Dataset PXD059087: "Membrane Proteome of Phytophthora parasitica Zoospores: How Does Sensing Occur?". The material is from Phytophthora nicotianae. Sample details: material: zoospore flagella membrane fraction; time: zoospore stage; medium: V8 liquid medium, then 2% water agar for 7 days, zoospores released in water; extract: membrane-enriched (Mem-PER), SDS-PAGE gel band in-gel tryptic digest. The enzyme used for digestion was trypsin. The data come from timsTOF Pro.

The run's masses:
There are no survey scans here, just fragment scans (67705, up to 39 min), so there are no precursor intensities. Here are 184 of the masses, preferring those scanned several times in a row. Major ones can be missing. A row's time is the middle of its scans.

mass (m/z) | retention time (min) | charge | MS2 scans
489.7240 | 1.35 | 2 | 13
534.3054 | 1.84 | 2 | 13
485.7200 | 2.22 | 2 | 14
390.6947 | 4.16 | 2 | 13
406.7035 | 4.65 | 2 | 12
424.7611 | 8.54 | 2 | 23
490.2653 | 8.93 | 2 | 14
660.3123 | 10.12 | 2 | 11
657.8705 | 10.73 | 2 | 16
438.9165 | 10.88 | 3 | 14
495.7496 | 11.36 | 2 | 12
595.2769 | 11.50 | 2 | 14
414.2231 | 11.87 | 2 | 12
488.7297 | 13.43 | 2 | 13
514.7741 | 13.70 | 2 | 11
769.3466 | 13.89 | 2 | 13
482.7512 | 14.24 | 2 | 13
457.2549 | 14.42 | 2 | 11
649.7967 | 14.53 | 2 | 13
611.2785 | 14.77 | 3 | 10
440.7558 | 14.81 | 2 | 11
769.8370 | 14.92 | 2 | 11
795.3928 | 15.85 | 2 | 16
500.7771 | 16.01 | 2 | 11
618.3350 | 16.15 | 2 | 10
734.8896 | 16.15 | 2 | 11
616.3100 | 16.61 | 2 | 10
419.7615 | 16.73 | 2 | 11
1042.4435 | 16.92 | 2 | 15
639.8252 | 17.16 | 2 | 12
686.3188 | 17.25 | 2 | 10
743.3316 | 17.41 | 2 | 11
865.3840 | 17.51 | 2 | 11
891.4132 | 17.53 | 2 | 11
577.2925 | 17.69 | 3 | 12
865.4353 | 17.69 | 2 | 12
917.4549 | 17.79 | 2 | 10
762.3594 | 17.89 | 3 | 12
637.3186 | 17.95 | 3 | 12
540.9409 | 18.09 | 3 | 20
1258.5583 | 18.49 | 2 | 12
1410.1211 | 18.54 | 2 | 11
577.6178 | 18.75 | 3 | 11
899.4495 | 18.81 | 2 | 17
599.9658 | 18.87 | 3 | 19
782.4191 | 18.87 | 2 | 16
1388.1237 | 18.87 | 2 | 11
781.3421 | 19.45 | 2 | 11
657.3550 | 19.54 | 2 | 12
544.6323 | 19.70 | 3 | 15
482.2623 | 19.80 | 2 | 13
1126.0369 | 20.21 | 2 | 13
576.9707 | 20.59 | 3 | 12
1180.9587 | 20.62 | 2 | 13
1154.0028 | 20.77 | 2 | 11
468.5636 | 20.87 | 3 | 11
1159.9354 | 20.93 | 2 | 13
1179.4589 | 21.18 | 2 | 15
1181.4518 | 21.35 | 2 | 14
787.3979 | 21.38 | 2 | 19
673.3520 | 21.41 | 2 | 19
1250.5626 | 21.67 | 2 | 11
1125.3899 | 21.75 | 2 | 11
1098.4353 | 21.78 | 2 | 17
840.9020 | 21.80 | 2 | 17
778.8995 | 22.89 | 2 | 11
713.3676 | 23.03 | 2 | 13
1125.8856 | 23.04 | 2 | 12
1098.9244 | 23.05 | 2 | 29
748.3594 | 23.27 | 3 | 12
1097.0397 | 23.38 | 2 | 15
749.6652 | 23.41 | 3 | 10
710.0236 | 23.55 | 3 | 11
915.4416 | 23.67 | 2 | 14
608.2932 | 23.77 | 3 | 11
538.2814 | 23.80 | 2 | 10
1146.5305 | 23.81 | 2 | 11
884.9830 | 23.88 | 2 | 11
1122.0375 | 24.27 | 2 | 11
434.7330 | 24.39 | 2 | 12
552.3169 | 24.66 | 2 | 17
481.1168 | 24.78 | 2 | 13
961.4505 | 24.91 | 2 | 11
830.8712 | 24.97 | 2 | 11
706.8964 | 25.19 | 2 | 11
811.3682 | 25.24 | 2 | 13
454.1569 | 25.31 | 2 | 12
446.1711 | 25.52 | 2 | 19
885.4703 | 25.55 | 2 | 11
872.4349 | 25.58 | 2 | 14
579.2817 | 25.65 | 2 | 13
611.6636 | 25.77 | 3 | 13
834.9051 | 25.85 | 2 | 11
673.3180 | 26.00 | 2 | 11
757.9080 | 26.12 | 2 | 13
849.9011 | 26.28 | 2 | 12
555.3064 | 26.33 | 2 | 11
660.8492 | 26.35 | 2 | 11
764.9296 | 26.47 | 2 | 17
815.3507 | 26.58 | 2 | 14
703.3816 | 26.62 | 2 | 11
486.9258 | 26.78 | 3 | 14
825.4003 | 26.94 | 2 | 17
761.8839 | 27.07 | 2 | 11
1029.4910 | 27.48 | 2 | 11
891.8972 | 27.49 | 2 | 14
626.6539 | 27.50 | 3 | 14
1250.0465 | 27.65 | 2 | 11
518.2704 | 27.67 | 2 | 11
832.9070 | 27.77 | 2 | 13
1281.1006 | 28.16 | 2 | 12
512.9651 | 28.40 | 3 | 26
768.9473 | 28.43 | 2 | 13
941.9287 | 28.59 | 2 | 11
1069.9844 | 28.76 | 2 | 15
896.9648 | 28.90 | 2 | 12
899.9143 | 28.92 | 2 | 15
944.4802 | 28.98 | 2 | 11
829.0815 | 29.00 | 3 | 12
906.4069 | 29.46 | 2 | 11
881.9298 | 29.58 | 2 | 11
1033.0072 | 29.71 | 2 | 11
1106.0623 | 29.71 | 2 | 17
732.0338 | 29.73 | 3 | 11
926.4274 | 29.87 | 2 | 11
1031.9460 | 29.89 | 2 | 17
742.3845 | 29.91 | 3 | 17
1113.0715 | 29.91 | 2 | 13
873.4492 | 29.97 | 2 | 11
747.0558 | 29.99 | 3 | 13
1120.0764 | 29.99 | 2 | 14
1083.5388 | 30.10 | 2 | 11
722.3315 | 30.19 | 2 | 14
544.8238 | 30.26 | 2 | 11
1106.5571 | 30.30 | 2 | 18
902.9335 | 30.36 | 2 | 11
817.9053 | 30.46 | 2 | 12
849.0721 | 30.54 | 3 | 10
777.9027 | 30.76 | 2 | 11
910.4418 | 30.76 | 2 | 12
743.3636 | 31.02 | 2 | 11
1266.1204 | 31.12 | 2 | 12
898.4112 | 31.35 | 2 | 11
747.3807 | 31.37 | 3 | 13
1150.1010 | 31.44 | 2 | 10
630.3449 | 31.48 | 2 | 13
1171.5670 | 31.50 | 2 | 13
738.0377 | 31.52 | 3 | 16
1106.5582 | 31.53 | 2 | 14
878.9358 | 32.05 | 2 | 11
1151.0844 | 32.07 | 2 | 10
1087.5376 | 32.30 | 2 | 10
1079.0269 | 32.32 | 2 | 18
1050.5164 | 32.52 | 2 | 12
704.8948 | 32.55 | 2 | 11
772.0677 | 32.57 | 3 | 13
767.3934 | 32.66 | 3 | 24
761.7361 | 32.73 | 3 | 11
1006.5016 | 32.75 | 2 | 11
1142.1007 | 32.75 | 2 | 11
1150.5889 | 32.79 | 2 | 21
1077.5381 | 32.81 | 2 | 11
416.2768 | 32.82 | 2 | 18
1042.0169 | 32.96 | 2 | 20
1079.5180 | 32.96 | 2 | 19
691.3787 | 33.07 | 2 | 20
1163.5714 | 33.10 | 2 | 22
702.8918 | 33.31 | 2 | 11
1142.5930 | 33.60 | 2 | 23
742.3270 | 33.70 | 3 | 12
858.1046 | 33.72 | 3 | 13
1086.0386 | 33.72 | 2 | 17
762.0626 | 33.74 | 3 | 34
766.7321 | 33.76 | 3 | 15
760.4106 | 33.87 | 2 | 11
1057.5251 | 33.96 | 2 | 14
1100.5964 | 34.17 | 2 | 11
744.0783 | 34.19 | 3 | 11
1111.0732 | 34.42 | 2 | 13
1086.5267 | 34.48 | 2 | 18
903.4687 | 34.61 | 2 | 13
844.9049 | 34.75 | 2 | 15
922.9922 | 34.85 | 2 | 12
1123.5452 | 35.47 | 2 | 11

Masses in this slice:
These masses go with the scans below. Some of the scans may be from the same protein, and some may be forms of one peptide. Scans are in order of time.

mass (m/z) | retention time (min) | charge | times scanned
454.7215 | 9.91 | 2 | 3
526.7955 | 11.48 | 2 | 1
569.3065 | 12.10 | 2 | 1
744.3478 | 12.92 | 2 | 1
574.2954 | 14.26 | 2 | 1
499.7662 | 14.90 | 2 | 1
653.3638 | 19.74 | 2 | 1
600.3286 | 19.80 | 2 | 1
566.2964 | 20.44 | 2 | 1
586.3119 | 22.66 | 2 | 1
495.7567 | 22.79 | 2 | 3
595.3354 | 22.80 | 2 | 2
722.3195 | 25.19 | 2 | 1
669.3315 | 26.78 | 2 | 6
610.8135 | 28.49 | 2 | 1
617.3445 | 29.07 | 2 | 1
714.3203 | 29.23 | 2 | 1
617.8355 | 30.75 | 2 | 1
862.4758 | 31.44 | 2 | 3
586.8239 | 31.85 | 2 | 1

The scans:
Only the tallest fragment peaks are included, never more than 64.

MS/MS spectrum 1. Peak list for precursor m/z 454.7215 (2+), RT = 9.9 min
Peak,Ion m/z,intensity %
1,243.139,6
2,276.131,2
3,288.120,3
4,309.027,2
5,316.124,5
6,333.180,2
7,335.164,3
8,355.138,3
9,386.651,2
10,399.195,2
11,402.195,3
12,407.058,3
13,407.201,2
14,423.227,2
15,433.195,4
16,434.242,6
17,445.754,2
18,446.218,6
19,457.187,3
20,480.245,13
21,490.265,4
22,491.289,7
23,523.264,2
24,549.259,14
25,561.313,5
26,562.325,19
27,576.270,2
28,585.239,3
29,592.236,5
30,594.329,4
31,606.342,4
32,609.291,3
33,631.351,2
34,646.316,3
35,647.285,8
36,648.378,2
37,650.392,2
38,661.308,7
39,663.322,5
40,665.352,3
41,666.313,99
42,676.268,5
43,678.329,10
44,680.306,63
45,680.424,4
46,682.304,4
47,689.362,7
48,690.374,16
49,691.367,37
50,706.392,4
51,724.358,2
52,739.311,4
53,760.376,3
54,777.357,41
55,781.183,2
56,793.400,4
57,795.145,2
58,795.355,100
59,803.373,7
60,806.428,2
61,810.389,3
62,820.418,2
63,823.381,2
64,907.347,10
Call: IEGEFEGK
Chance of being right: 85%
Interpreted peaks: 333.18 is y3, 480.25 is y4, 576.27 is b5, 609.29 is y5, 666.31 is y6, 795.36 is y7

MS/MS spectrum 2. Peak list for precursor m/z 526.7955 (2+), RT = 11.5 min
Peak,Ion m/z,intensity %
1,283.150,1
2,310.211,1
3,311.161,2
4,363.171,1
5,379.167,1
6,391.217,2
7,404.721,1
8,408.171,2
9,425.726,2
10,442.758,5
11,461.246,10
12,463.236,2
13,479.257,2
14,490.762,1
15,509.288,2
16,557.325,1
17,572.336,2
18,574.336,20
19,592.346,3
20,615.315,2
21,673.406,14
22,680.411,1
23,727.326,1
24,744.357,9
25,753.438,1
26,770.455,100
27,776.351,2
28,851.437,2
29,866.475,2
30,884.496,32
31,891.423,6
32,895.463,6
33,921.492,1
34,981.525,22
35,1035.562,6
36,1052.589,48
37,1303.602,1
Call: APNPVLAQSR
Chance of being right: 99%
Interpreted peaks: 310.21 is PVL internal, 363.17 is b4-NH3, 442.76 is y8++, 461.25 is y4, 479.26 is b5, 574.34 is y5, 592.35 is b6, 673.41 is y6, 753.44 is y7-NH3, 770.46 is y7, 866.48 is y8-H2O, 884.50 is y8, 1052.59 is parent

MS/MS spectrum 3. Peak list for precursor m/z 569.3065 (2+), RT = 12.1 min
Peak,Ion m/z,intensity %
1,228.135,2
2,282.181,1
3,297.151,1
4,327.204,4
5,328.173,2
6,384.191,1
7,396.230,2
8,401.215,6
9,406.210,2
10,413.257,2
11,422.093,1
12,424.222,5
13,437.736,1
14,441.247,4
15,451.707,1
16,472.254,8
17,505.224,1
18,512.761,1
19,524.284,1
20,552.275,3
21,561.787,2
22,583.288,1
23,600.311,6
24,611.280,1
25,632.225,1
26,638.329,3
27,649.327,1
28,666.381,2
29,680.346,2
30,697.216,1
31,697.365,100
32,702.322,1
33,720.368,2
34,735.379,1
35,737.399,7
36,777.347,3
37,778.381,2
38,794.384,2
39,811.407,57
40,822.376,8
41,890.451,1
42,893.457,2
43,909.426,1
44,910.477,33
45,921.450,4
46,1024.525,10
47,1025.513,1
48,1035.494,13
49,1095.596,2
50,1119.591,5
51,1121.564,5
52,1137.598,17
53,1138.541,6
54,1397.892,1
Call: INVNPQAPER
Chance of being right: 99%
Interpreted peaks: 228.14 is b2, 327.20 is b3, 384.19 is y3-NH3, 401.22 is y3, 406.21 is y7++, 424.22 is b4-NH3, 441.25 is b4, 472.25 is y4, 512.76 is y9++, 583.29 is y5-NH3, 600.31 is y5, 649.33 is b6-NH3, 680.35 is y6-NH3, 697.37 is y6, 720.37 is b7-NH3, 737.40 is b7, 794.38 is y7-NH3, 811.41 is y7, 893.46 is y8-NH3, 910.48 is y8, 1024.53 is y9, 1137.60 is parent

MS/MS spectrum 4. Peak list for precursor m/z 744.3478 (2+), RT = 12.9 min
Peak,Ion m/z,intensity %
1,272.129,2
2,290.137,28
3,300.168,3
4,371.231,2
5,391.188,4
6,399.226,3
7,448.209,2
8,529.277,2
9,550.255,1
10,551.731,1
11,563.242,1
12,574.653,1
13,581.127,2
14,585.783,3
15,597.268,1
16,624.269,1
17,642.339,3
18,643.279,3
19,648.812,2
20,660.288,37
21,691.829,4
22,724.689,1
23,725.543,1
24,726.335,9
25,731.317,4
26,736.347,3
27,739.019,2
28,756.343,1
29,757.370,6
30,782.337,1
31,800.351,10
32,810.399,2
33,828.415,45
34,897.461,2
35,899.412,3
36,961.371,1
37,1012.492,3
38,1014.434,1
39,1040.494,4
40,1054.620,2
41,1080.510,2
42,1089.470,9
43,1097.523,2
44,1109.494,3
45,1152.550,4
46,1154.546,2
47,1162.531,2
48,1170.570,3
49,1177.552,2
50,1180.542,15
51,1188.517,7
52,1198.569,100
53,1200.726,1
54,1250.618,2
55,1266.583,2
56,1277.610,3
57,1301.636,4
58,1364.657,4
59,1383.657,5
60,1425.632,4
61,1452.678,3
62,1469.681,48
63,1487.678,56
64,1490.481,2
Call: GEIVKDDAPDGTPSS
Chance of being right: 99%
Interpreted peaks: 272.13 is y3-H2O, 290.14 is y3, 371.23 is a4, 391.19 is y4, 399.23 is b4, 448.21 is y5, 563.24 is y6, 642.34 is b6, 660.29 is y7, 691.83 is b14++, 731.32 is y8, 757.37 is b7, 810.40 is b8-H2O, 828.42 is b8, 961.37 is y10, 1040.49 is b10, 1080.51 is b11-NH3, 1089.47 is y11, 1097.52 is b11, 1170.57 is a12, 1180.54 is b12-H2O, 1188.52 is y12, 1198.57 is b12, 1277.61 is b13-H2O, 1301.64 is y13, 1364.66 is b14-H2O

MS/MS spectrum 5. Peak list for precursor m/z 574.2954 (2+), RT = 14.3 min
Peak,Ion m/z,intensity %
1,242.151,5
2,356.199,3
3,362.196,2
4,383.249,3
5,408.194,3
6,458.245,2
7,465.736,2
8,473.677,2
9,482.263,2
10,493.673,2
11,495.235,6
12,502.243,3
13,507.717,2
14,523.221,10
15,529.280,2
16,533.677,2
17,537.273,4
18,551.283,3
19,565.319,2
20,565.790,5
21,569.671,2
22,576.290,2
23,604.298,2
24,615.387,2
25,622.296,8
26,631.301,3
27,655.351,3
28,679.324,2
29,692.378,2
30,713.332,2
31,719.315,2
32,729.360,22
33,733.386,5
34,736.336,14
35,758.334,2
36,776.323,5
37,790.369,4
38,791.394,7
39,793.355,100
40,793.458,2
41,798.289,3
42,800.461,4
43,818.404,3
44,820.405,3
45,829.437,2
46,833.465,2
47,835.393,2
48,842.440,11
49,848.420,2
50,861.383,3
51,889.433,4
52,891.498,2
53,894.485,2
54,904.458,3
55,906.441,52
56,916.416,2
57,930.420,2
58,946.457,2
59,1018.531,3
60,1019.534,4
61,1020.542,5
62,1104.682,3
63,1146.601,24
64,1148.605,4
Call: GALIGNVDNM[Oxidation]K
Chance of being right: 99%
Interpreted peaks: 242.15 is b3, 408.19 is y3, 523.22 is y4, 537.27 is y10-NH3++, 565.79 is parent-NH3++, 622.30 is y5, 719.32 is y6-NH3, 729.36 is y7-CH4SO, 736.34 is y6, 776.32 is y7-NH3, 793.36 is y7, 842.44 is y8-CH4SO, 906.44 is y8, 1019.53 is y9, 1020.54 is y9 isotope

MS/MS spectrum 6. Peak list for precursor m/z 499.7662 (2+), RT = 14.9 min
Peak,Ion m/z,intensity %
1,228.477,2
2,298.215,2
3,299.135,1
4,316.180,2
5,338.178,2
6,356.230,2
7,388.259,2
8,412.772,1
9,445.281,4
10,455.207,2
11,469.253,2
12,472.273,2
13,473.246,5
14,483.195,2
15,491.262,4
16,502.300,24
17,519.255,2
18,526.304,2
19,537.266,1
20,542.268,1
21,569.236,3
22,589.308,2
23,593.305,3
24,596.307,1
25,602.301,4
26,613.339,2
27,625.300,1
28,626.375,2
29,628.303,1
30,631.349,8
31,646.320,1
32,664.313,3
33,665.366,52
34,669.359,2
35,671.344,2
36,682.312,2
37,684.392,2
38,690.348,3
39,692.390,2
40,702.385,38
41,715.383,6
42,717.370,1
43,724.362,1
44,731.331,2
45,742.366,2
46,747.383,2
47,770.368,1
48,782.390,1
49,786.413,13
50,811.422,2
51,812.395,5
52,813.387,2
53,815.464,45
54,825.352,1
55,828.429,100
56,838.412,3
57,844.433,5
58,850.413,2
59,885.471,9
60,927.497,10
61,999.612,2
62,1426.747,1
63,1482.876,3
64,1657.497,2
Call: AVYYGGAGLK
Chance of being right: 90%
Interpreted peaks: 388.26 is y4, 445.28 is y5, 491.26 is parent-NH3++, 502.30 is y6, 664.31 is b7-H2O, 665.37 is y7, 828.43 is y8, 927.50 is y9

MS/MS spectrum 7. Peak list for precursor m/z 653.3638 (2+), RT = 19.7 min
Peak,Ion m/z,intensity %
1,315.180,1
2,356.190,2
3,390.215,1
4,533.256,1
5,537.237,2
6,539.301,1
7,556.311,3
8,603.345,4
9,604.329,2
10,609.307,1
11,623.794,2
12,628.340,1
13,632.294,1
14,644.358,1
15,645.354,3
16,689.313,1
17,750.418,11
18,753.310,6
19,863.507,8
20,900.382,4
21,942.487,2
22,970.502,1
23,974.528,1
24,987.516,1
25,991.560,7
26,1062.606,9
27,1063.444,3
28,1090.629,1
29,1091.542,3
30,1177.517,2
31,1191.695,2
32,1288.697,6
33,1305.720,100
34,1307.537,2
Call: DKAQIFGNITAK
Chance of being right: 99%
Interpreted peaks: 556.31 is b5, 603.35 is y6, 644.36 is parent-H2O++, 750.42 is y7, 863.51 is y8, 970.50 is b9-NH3, 974.53 is y9-NH3, 987.52 is b9, 991.56 is y9, 1062.61 is y10, 1305.72 is parent

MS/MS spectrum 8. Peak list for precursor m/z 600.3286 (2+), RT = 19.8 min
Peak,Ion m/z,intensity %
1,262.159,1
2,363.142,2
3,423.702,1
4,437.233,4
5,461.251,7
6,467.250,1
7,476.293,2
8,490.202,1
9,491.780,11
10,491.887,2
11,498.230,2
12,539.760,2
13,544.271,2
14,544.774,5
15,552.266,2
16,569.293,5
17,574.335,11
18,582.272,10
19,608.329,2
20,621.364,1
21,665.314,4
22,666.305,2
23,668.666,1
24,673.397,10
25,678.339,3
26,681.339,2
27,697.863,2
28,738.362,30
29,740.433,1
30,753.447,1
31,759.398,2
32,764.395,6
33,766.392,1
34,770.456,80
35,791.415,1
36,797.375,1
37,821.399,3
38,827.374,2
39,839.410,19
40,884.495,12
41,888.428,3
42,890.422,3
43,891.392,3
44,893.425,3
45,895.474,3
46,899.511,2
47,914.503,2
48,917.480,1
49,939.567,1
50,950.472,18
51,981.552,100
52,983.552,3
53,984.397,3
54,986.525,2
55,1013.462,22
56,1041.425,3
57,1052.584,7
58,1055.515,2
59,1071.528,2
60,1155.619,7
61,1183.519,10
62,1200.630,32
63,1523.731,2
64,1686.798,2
Against scan 2, the neutral mass is about 147.07 Da heavier. Recurring here: that scan's y4, y5, y6, y7 and y8.
Call: FAPNPVLAQSR
Chance of being right: 99%
Interpreted peaks: 461.25 is y4, 574.34 is y5, 608.33 is b6-H2O, 673.40 is y6, 770.46 is y7, 884.50 is y8, 981.55 is y9, 1052.58 is y10

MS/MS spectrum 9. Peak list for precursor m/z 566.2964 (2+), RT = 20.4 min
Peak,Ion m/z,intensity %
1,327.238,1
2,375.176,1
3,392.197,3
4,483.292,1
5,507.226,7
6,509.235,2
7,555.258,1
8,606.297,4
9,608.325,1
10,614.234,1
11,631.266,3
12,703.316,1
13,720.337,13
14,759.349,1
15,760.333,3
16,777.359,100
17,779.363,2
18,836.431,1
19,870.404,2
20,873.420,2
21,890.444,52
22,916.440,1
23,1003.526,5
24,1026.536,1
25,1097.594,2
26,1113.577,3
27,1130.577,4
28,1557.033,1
Relative to scan 5, this peptide measures about 16.00 Da lighter. Moved by the same mass: that scan's y3 to 392.20, y4 to 507.23, y5 to 606.30, y6 to 720.34, y7 to 777.36.
Call: GALIGNVDNMK
Chance of being right: 99%
Interpreted peaks: 375.18 is y3-NH3, 392.20 is y3, 507.23 is y4, 606.30 is y5, 703.32 is y6-NH3, 720.34 is y6, 759.35 is y7-H2O, 760.33 is y7-NH3, 777.36 is y7, 836.43 is b9-H2O, 873.42 is y8-NH3, 890.44 is y8, 1003.53 is y9

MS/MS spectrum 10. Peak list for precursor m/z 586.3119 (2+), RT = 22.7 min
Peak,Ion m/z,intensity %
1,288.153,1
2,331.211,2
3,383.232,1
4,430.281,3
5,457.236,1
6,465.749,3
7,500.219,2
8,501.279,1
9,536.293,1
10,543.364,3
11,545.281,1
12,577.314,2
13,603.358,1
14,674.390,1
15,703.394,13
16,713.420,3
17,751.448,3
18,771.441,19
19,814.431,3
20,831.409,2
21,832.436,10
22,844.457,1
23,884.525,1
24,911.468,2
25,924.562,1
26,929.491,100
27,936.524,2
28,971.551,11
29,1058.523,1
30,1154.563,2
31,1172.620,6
Call: IEPEC[Carbamidomethyl]IVVGR
Chance of being right: 99%
Interpreted peaks: 331.21 is y3, 430.28 is y4, 500.22 is PEC[Carbamidomethyl]I internal, 543.36 is y5, 577.31 is parent-H2O++, 703.39 is y6, 814.43 is y7-H2O, 832.44 is y7, 911.47 is y8-H2O, 929.49 is y8, 1058.52 is y9
Likely co-fragmented peptide: SISLPASAVAGAK/2 at m/z 586.34, with 674.39 is y8, 771.44 is y9, 884.53 is y10, 971.55 is y11

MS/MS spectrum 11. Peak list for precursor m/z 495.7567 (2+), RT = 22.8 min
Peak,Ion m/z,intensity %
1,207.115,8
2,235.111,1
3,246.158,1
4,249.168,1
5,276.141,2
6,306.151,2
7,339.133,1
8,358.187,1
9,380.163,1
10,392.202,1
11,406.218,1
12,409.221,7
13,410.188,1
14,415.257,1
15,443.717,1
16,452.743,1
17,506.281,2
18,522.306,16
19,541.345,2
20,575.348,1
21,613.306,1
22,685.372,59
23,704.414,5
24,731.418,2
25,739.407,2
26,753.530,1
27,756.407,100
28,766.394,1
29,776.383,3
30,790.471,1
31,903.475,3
Call: SFAYIYAR
Chance of being right: 99%
Interpreted peaks: 207.12 is a2, 235.11 is b2, 246.16 is y2, 409.22 is y3, 522.31 is y4, 685.37 is y5, 756.41 is y6, 903.48 is y7

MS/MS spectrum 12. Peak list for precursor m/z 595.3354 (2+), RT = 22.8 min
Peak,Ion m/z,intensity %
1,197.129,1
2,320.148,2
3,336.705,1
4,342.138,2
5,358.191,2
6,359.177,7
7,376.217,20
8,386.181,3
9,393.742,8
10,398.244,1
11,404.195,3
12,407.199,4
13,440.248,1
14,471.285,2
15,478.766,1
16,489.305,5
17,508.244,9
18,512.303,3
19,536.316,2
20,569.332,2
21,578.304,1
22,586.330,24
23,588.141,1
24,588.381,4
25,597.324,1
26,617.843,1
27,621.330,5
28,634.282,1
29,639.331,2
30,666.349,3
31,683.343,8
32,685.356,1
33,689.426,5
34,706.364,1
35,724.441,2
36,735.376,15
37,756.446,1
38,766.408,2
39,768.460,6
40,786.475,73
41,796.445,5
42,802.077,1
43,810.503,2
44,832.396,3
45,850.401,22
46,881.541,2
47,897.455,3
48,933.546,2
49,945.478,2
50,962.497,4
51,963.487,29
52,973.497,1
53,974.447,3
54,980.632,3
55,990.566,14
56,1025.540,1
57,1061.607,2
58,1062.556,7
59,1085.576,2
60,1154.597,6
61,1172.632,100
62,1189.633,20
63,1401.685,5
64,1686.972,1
Call: QAGFPTVITQK
Chance of being right: 99%
Interpreted peaks: 336.71 is y6-NH3++, 376.22 is y3, 386.18 is b4-H2O, 393.74 is y7++, 404.20 is b4, 489.31 is y4, 586.33 is parent-H2O++, 588.38 is y5, 689.43 is y6, 768.46 is y7-H2O, 786.48 is y7, 796.45 is b8-H2O, 933.55 is y8, 990.57 is y9, 1025.54 is b10-H2O, 1061.61 is y10
Likely co-fragmented peptide: QVLDNLTMEK/2 at m/z 595.81, with 407.20 is y3, 508.24 is y4, 621.33 is y5, 735.38 is y6, 850.40 is y7, 963.49 is y8, 1062.56 is y9

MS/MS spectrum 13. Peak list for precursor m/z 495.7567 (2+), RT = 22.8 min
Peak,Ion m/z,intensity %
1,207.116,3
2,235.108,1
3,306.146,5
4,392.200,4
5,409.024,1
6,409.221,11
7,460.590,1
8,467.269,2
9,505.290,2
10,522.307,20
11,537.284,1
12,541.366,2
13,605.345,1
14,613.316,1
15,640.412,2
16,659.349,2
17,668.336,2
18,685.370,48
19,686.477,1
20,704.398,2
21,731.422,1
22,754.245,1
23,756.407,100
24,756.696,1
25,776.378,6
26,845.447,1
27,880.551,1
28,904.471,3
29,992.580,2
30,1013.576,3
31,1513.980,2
Same precursor as scan 11 and at about the same time. Recurring here: that scan's b2, y3, y4, y5 and y6.
Call: SFAYIYAR
Chance of being right: 99%
Interpreted peaks: 207.12 is a2, 235.11 is b2, 306.15 is b3, 409.22 is y3, 522.31 is y4, 685.37 is y5, 756.41 is y6

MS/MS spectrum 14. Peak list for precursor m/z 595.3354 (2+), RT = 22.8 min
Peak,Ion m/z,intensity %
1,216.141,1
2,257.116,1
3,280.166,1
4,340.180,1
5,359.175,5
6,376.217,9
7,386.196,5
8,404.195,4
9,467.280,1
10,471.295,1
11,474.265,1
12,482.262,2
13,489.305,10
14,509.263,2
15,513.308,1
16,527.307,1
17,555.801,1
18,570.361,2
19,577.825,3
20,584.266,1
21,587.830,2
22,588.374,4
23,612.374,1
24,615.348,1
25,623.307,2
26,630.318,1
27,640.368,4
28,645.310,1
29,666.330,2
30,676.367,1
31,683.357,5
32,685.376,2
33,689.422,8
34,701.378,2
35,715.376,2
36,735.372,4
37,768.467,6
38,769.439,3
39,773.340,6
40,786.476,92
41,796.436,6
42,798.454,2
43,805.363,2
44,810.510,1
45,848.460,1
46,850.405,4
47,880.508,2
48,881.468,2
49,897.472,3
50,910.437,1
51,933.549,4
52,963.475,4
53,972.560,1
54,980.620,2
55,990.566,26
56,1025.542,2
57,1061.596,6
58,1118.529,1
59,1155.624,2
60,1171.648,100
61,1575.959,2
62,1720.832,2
The same precursor as scan 12 and at about the same time. Recurring here: scan 12's y3, y4, y5, y6, y7, y8, y9 and y10.
Call: QAGFPTVITQK
Chance of being right: 99%
Interpreted peaks: 376.22 is y3, 404.20 is b4, 467.28 is y8++, 471.30 is y4-H2O, 489.31 is y4, 570.36 is y5-H2O, 588.37 is y5, 640.37 is PTVITQ internal, 683.36 is b7-H2O, 689.42 is y6, 768.47 is y7-H2O, 786.48 is y7, 796.44 is b8-H2O, 933.55 is y8, 972.56 is y9-H2O, 990.57 is y9, 1025.54 is b10-H2O, 1061.60 is y10

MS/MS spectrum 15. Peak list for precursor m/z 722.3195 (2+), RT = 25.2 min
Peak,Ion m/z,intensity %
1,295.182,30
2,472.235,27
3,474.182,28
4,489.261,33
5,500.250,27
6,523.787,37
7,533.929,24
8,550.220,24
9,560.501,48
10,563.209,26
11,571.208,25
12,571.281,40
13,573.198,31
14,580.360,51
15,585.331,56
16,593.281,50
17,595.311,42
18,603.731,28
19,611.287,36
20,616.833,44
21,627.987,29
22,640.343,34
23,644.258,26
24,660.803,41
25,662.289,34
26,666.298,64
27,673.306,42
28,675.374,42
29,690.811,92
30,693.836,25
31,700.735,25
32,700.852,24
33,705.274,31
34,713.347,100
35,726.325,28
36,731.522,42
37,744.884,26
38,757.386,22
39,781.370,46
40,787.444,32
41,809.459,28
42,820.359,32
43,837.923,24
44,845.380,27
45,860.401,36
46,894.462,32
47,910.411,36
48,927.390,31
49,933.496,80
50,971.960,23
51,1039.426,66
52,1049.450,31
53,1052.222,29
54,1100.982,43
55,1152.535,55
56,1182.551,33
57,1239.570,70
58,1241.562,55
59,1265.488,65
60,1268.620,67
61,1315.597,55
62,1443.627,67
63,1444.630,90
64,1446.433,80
Call: GM[Oxidation]SLEEYEQWR
Chance of being right: 90%
Interpreted peaks: 472.24 is y3-NH3, 489.26 is y3, 611.29 is y9-H2O++, 781.37 is y5, 910.41 is y6, 1152.54 is y8, 1239.57 is y9, 1443.63 is parent, 1444.63 is parent isotope

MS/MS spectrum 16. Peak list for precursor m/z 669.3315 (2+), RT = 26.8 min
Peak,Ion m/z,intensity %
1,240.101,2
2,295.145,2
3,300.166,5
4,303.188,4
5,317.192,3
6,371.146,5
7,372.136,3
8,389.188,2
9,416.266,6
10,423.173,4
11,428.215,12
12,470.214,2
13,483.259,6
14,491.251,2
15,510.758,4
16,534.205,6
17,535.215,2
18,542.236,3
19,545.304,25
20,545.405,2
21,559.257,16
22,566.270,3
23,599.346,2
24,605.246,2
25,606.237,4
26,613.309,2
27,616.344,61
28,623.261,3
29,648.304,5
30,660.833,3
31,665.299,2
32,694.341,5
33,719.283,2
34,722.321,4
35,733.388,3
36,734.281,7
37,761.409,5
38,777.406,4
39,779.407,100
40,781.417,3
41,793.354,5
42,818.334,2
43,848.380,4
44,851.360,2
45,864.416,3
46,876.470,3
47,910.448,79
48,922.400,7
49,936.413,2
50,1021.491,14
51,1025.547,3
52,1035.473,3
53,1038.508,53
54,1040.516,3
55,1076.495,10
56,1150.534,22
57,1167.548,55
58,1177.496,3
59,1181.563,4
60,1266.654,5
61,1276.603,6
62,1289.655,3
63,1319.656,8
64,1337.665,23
Call: AVEQMYAELAGR
Chance of being right: 99%
Interpreted peaks: 416.27 is y4, 423.17 is QMY internal, 428.22 is b4, 545.30 is y5, 559.26 is b5, 616.34 is y6, 722.32 is b6, 779.41 is y7, 793.35 is b7, 910.45 is y8, 922.40 is b8, 1038.51 is y9, 1150.53 is y10-NH3, 1167.55 is y10

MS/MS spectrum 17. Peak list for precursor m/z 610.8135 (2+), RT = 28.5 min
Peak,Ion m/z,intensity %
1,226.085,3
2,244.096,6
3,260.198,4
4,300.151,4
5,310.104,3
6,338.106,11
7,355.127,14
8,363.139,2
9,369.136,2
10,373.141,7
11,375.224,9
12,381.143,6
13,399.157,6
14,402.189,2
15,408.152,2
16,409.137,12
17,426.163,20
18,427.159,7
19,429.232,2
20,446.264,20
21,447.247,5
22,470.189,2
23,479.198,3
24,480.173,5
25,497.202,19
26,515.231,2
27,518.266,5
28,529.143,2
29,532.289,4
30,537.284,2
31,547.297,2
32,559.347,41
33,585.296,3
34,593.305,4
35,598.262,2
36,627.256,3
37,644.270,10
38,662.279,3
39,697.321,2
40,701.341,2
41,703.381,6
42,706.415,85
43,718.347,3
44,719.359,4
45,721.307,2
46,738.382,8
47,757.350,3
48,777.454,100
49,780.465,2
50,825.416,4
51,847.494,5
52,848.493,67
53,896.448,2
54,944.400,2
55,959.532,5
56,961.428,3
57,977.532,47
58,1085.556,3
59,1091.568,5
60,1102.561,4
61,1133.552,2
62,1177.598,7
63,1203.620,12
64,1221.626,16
Call: ENEAAFIADIK
Chance of being right: 99%
Interpreted peaks: 226.09 is b2-H2O, 244.10 is b2, 260.20 is y2, 355.13 is b3-H2O, 373.14 is b3, 375.22 is y3, 426.16 is b4-H2O, 429.23 is y4-NH3, 446.26 is y4, 497.20 is b5-H2O, 537.28 is y10-H2O++, 559.35 is y5, 644.27 is b6-H2O, 662.28 is b6, 706.42 is y6, 757.35 is b7-H2O, 777.45 is y7, 848.49 is y8, 944.40 is b9-NH3, 959.53 is y9-H2O, 961.43 is b9, 977.53 is y9, 1091.57 is y10

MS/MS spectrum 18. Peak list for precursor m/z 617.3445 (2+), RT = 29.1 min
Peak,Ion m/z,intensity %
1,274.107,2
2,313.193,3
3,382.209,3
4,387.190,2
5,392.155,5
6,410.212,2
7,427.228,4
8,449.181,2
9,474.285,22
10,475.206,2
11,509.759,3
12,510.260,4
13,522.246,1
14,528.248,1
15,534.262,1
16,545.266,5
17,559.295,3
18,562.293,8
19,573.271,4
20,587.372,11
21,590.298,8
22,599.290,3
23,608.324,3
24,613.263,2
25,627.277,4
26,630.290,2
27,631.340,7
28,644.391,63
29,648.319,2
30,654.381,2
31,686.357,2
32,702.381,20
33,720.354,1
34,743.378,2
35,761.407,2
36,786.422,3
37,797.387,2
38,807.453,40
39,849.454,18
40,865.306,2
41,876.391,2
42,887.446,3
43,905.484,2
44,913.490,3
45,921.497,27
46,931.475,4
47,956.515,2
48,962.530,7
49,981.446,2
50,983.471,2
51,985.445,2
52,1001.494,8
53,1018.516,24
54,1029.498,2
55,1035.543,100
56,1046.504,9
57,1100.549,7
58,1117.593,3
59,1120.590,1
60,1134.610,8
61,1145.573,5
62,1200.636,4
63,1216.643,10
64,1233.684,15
Call: VVNNYGIWIR
Chance of being right: 99%
Interpreted peaks: 313.19 is b3, 410.21 is b4-NH3, 427.23 is b4, 449.18 is NNYG internal, 474.29 is y3, 509.76 is y8-NH3++, 559.30 is y9-NH3++, 573.27 is b5-NH3, 587.37 is y4, 590.30 is b5, 630.29 is b6-NH3, 644.39 is y5, 743.38 is b7-NH3, 807.45 is y6, 921.50 is y7, 1018.52 is y8-NH3, 1035.54 is y8, 1117.59 is y9-NH3, 1134.61 is y9, 1233.68 is parent
Likely co-fragmented peptide: SGELFAEVEVR/2 at m/z 618.32, with 274.11 is b3, 387.19 is b4, 534.26 is b5, 631.34 is y5, 702.38 is y6, 849.45 is y7, 962.53 is y8

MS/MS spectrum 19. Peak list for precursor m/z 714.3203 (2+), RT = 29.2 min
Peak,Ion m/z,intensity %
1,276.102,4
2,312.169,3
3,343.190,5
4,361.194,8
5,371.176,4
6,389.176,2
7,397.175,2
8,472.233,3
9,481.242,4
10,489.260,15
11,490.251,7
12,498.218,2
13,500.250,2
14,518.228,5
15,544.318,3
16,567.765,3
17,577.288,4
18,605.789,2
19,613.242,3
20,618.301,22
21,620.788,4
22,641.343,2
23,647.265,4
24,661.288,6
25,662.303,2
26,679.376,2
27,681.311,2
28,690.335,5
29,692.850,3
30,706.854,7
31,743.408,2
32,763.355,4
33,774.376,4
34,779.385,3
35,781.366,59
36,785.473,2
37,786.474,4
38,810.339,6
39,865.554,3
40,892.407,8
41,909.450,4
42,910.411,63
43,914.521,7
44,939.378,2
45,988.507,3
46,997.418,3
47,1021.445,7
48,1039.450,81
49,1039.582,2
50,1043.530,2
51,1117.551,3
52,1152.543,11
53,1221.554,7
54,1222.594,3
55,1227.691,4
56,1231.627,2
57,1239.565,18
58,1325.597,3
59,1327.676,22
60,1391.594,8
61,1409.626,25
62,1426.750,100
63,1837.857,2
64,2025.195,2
Compared with scan 15, the neutral mass is about 16.00 Da lighter. Shared peaks include scan 15's y3, y5, y6, y8 and y9.
Call: GMSLEEYEQWR
Chance of being right: 99%
Interpreted peaks: 276.10 is b3, 343.19 is y2-H2O, 361.19 is y2, 371.18 is b4-H2O, 472.23 is y3-NH3, 489.26 is y3, 518.23 is b5, 567.77 is y8-H2O++, 618.30 is y4, 647.27 is b6, 763.36 is y5-H2O, 781.37 is y5, 810.34 is b7, 892.41 is y6-H2O, 910.41 is y6, 939.38 is b8, 1021.45 is y7-H2O, 1039.45 is y7, 1152.54 is y8, 1221.55 is y9-H2O, 1239.57 is y9

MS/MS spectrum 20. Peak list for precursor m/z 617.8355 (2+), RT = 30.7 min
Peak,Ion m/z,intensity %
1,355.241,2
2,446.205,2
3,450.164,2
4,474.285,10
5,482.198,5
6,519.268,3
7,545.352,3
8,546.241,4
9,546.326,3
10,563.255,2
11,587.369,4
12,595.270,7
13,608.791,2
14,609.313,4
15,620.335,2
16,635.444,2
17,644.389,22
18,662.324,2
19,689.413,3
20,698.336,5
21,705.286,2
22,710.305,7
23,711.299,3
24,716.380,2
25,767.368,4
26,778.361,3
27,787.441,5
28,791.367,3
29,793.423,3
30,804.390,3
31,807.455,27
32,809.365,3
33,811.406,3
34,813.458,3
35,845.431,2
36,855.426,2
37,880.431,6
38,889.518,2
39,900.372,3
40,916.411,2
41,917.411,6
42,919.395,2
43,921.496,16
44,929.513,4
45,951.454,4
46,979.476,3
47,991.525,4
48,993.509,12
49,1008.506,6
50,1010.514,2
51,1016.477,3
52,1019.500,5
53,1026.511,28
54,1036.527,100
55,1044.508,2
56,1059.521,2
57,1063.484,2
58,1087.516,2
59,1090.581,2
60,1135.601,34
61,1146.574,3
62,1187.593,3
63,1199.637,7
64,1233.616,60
Relative to scan 18, this peptide measures about 0.98 Da heavier. Shared peaks include scan 18's y3, y4, y5, y6 and y7. Shifted by that mass: that scan's y8 to 1036.53, y9 to 1135.60.
Call: VVN[Deamidated]NYGIWIR
Chance of being right: 98%
Interpreted peaks: 450.16 is N[Deamidated]NYG internal, 474.29 is y3, 587.37 is y4, 644.39 is y5, 807.46 is y6, 921.50 is y7, 1019.50 is y8-NH3, 1036.53 is y8, 1135.60 is y9

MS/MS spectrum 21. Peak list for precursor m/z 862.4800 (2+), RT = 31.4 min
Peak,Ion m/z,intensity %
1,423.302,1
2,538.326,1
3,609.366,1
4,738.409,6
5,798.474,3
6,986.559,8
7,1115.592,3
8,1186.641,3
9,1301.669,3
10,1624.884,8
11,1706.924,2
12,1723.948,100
Call: VPIIDAEPETTIGAAVK
Chance of being right: 90%
Interpreted peaks: 423.30 is b4, 538.33 is b5, 609.37 is b6, 738.41 is b7, 986.56 is y10, 1186.64 is y12, 1301.67 is y13, 1624.88 is y16

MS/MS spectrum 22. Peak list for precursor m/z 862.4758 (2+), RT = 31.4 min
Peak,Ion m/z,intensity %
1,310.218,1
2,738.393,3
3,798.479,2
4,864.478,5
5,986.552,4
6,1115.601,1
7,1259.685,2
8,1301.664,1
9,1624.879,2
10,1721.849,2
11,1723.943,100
The same precursor as scan 21 and at about the same time. The peaks in common include that scan's b7, y10, y13 and y16.
Call: VPIIDAEPETTIGAAVK
Chance of being right: 90%
Interpreted peaks: 310.22 is b3, 738.39 is b7, 986.55 is y10, 1115.60 is y11, 1301.66 is y13, 1624.88 is y16, 1723.94 is parent

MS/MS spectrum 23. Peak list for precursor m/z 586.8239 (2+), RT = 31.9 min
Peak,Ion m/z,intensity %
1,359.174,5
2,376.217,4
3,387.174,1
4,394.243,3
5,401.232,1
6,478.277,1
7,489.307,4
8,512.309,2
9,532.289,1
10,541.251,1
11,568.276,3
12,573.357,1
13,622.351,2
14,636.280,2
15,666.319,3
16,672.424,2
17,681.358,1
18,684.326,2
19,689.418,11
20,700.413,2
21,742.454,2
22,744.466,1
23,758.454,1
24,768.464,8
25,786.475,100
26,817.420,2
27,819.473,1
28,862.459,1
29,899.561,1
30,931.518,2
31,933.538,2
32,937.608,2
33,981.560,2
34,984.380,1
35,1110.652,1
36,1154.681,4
Relative to scan 12, this peptide measures about 17.02 Da lighter. Recurring here: scan 12's y3, y4, y6, y7 and y8. Shifted by that mass: scan 12's b4 to 387.17.
Call: [Gln->pyro-Glu]-QAGFPTVITQK
Chance of being right: 99%
Interpreted peaks: 376.22 is y3, 387.17 is b4, 489.31 is y4, 512.31 is PTVIT internal, 666.32 is b7-H2O, 684.33 is b7, 689.42 is y6, 768.46 is y7-H2O, 786.48 is y7, 933.54 is y8

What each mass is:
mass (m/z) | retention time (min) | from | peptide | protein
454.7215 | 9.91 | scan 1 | IEGEFEGK | Polymer-forming cytoskeletal protein (W2NW37)
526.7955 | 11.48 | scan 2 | APNPVLAQSR | 60S ribosomal protein L18a (W2M9W2)
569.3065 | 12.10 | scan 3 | INVNPQAPER | Polymer-forming cytoskeletal protein (W2NW37)
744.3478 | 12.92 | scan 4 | GEIVKDDAPDGTPSS | Polymer-forming cytoskeletal protein (W2NW37)
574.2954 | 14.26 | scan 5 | GALIGNVDNM[Oxidation]K | Polymer-forming cytoskeletal protein (W2NW37)
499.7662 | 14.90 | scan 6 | AVYYGGAGLK | 3-isopropylmalate dehydratase large subunit (W2K3B6)
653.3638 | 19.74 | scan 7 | DKAQIFGNITAK | Polymer-forming cytoskeletal protein (W2NW37)
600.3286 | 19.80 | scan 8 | FAPNPVLAQSR | 60S ribosomal protein L18a (W2M9W2)
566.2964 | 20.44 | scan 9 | GALIGNVDNMK | Polymer-forming cytoskeletal protein (W2NW37)
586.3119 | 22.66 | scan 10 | IEPEC[Carbamidomethyl]IVVGR | Polymer-forming cytoskeletal protein (W2NW37)
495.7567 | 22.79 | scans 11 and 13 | SFAYIYAR | 3-isopropylmalate dehydratase large subunit (W2K3B6)
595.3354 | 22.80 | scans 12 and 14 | QAGFPTVITQK | Uncharacterized protein (W2LHF5)
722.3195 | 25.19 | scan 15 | GM[Oxidation]SLEEYEQWR | Uncharacterized protein (W2LHF5)
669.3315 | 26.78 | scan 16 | AVEQMYAELAGR | 60S ribosomal protein L18a (W2M9W2)
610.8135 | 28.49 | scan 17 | ENEAAFIADIK | Uncharacterized protein (W2LHF5)
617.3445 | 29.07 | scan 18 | VVNNYGIWIR | 60S ribosomal protein L18a (W2M9W2)
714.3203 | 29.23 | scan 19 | GMSLEEYEQWR | Uncharacterized protein (W2LHF5)
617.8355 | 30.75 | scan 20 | VVN[Deamidated]NYGIWIR | 60S ribosomal protein L18a (W2M9W2)
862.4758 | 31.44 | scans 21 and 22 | VPIIDAEPETTIGAAVK | Polymer-forming cytoskeletal protein (W2NW37)
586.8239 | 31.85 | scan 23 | [Gln->pyro-Glu]-QAGFPTVITQK | Uncharacterized protein (W2LHF5)

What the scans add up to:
- Scans 1, 3, 4, 5, 7, 9, 10, 21 and 22: 7 peptides of Polymer-forming cytoskeletal protein (AM587_10008320, W2NW37). These scans cover residues 69-85, 98-105, 118-128, 150-161, 165-184 and 189-203 of its 203 residues.
- Scans 2, 8, 16, 18 and 20: 4 peptides of 60S ribosomal protein L18a (L914_19553, W2M9W2). These scans cover residues 29-39, 70-79 and 101-112 of its 176 residues.
- Scans 6, 11 and 13: 2 peptides of 3-isopropylmalate dehydratase large subunit (L914_19813, W2K3B6). These scans cover residues 204-213 and 599-606 of its 709 residues.
- Scans 12, 14, 15, 17, 19 and 23: 3 peptides of Uncharacterized protein (L914_06392, W2LHF5). These scans cover residues 79-89, 92-102 and 153-163 of its 198 residues.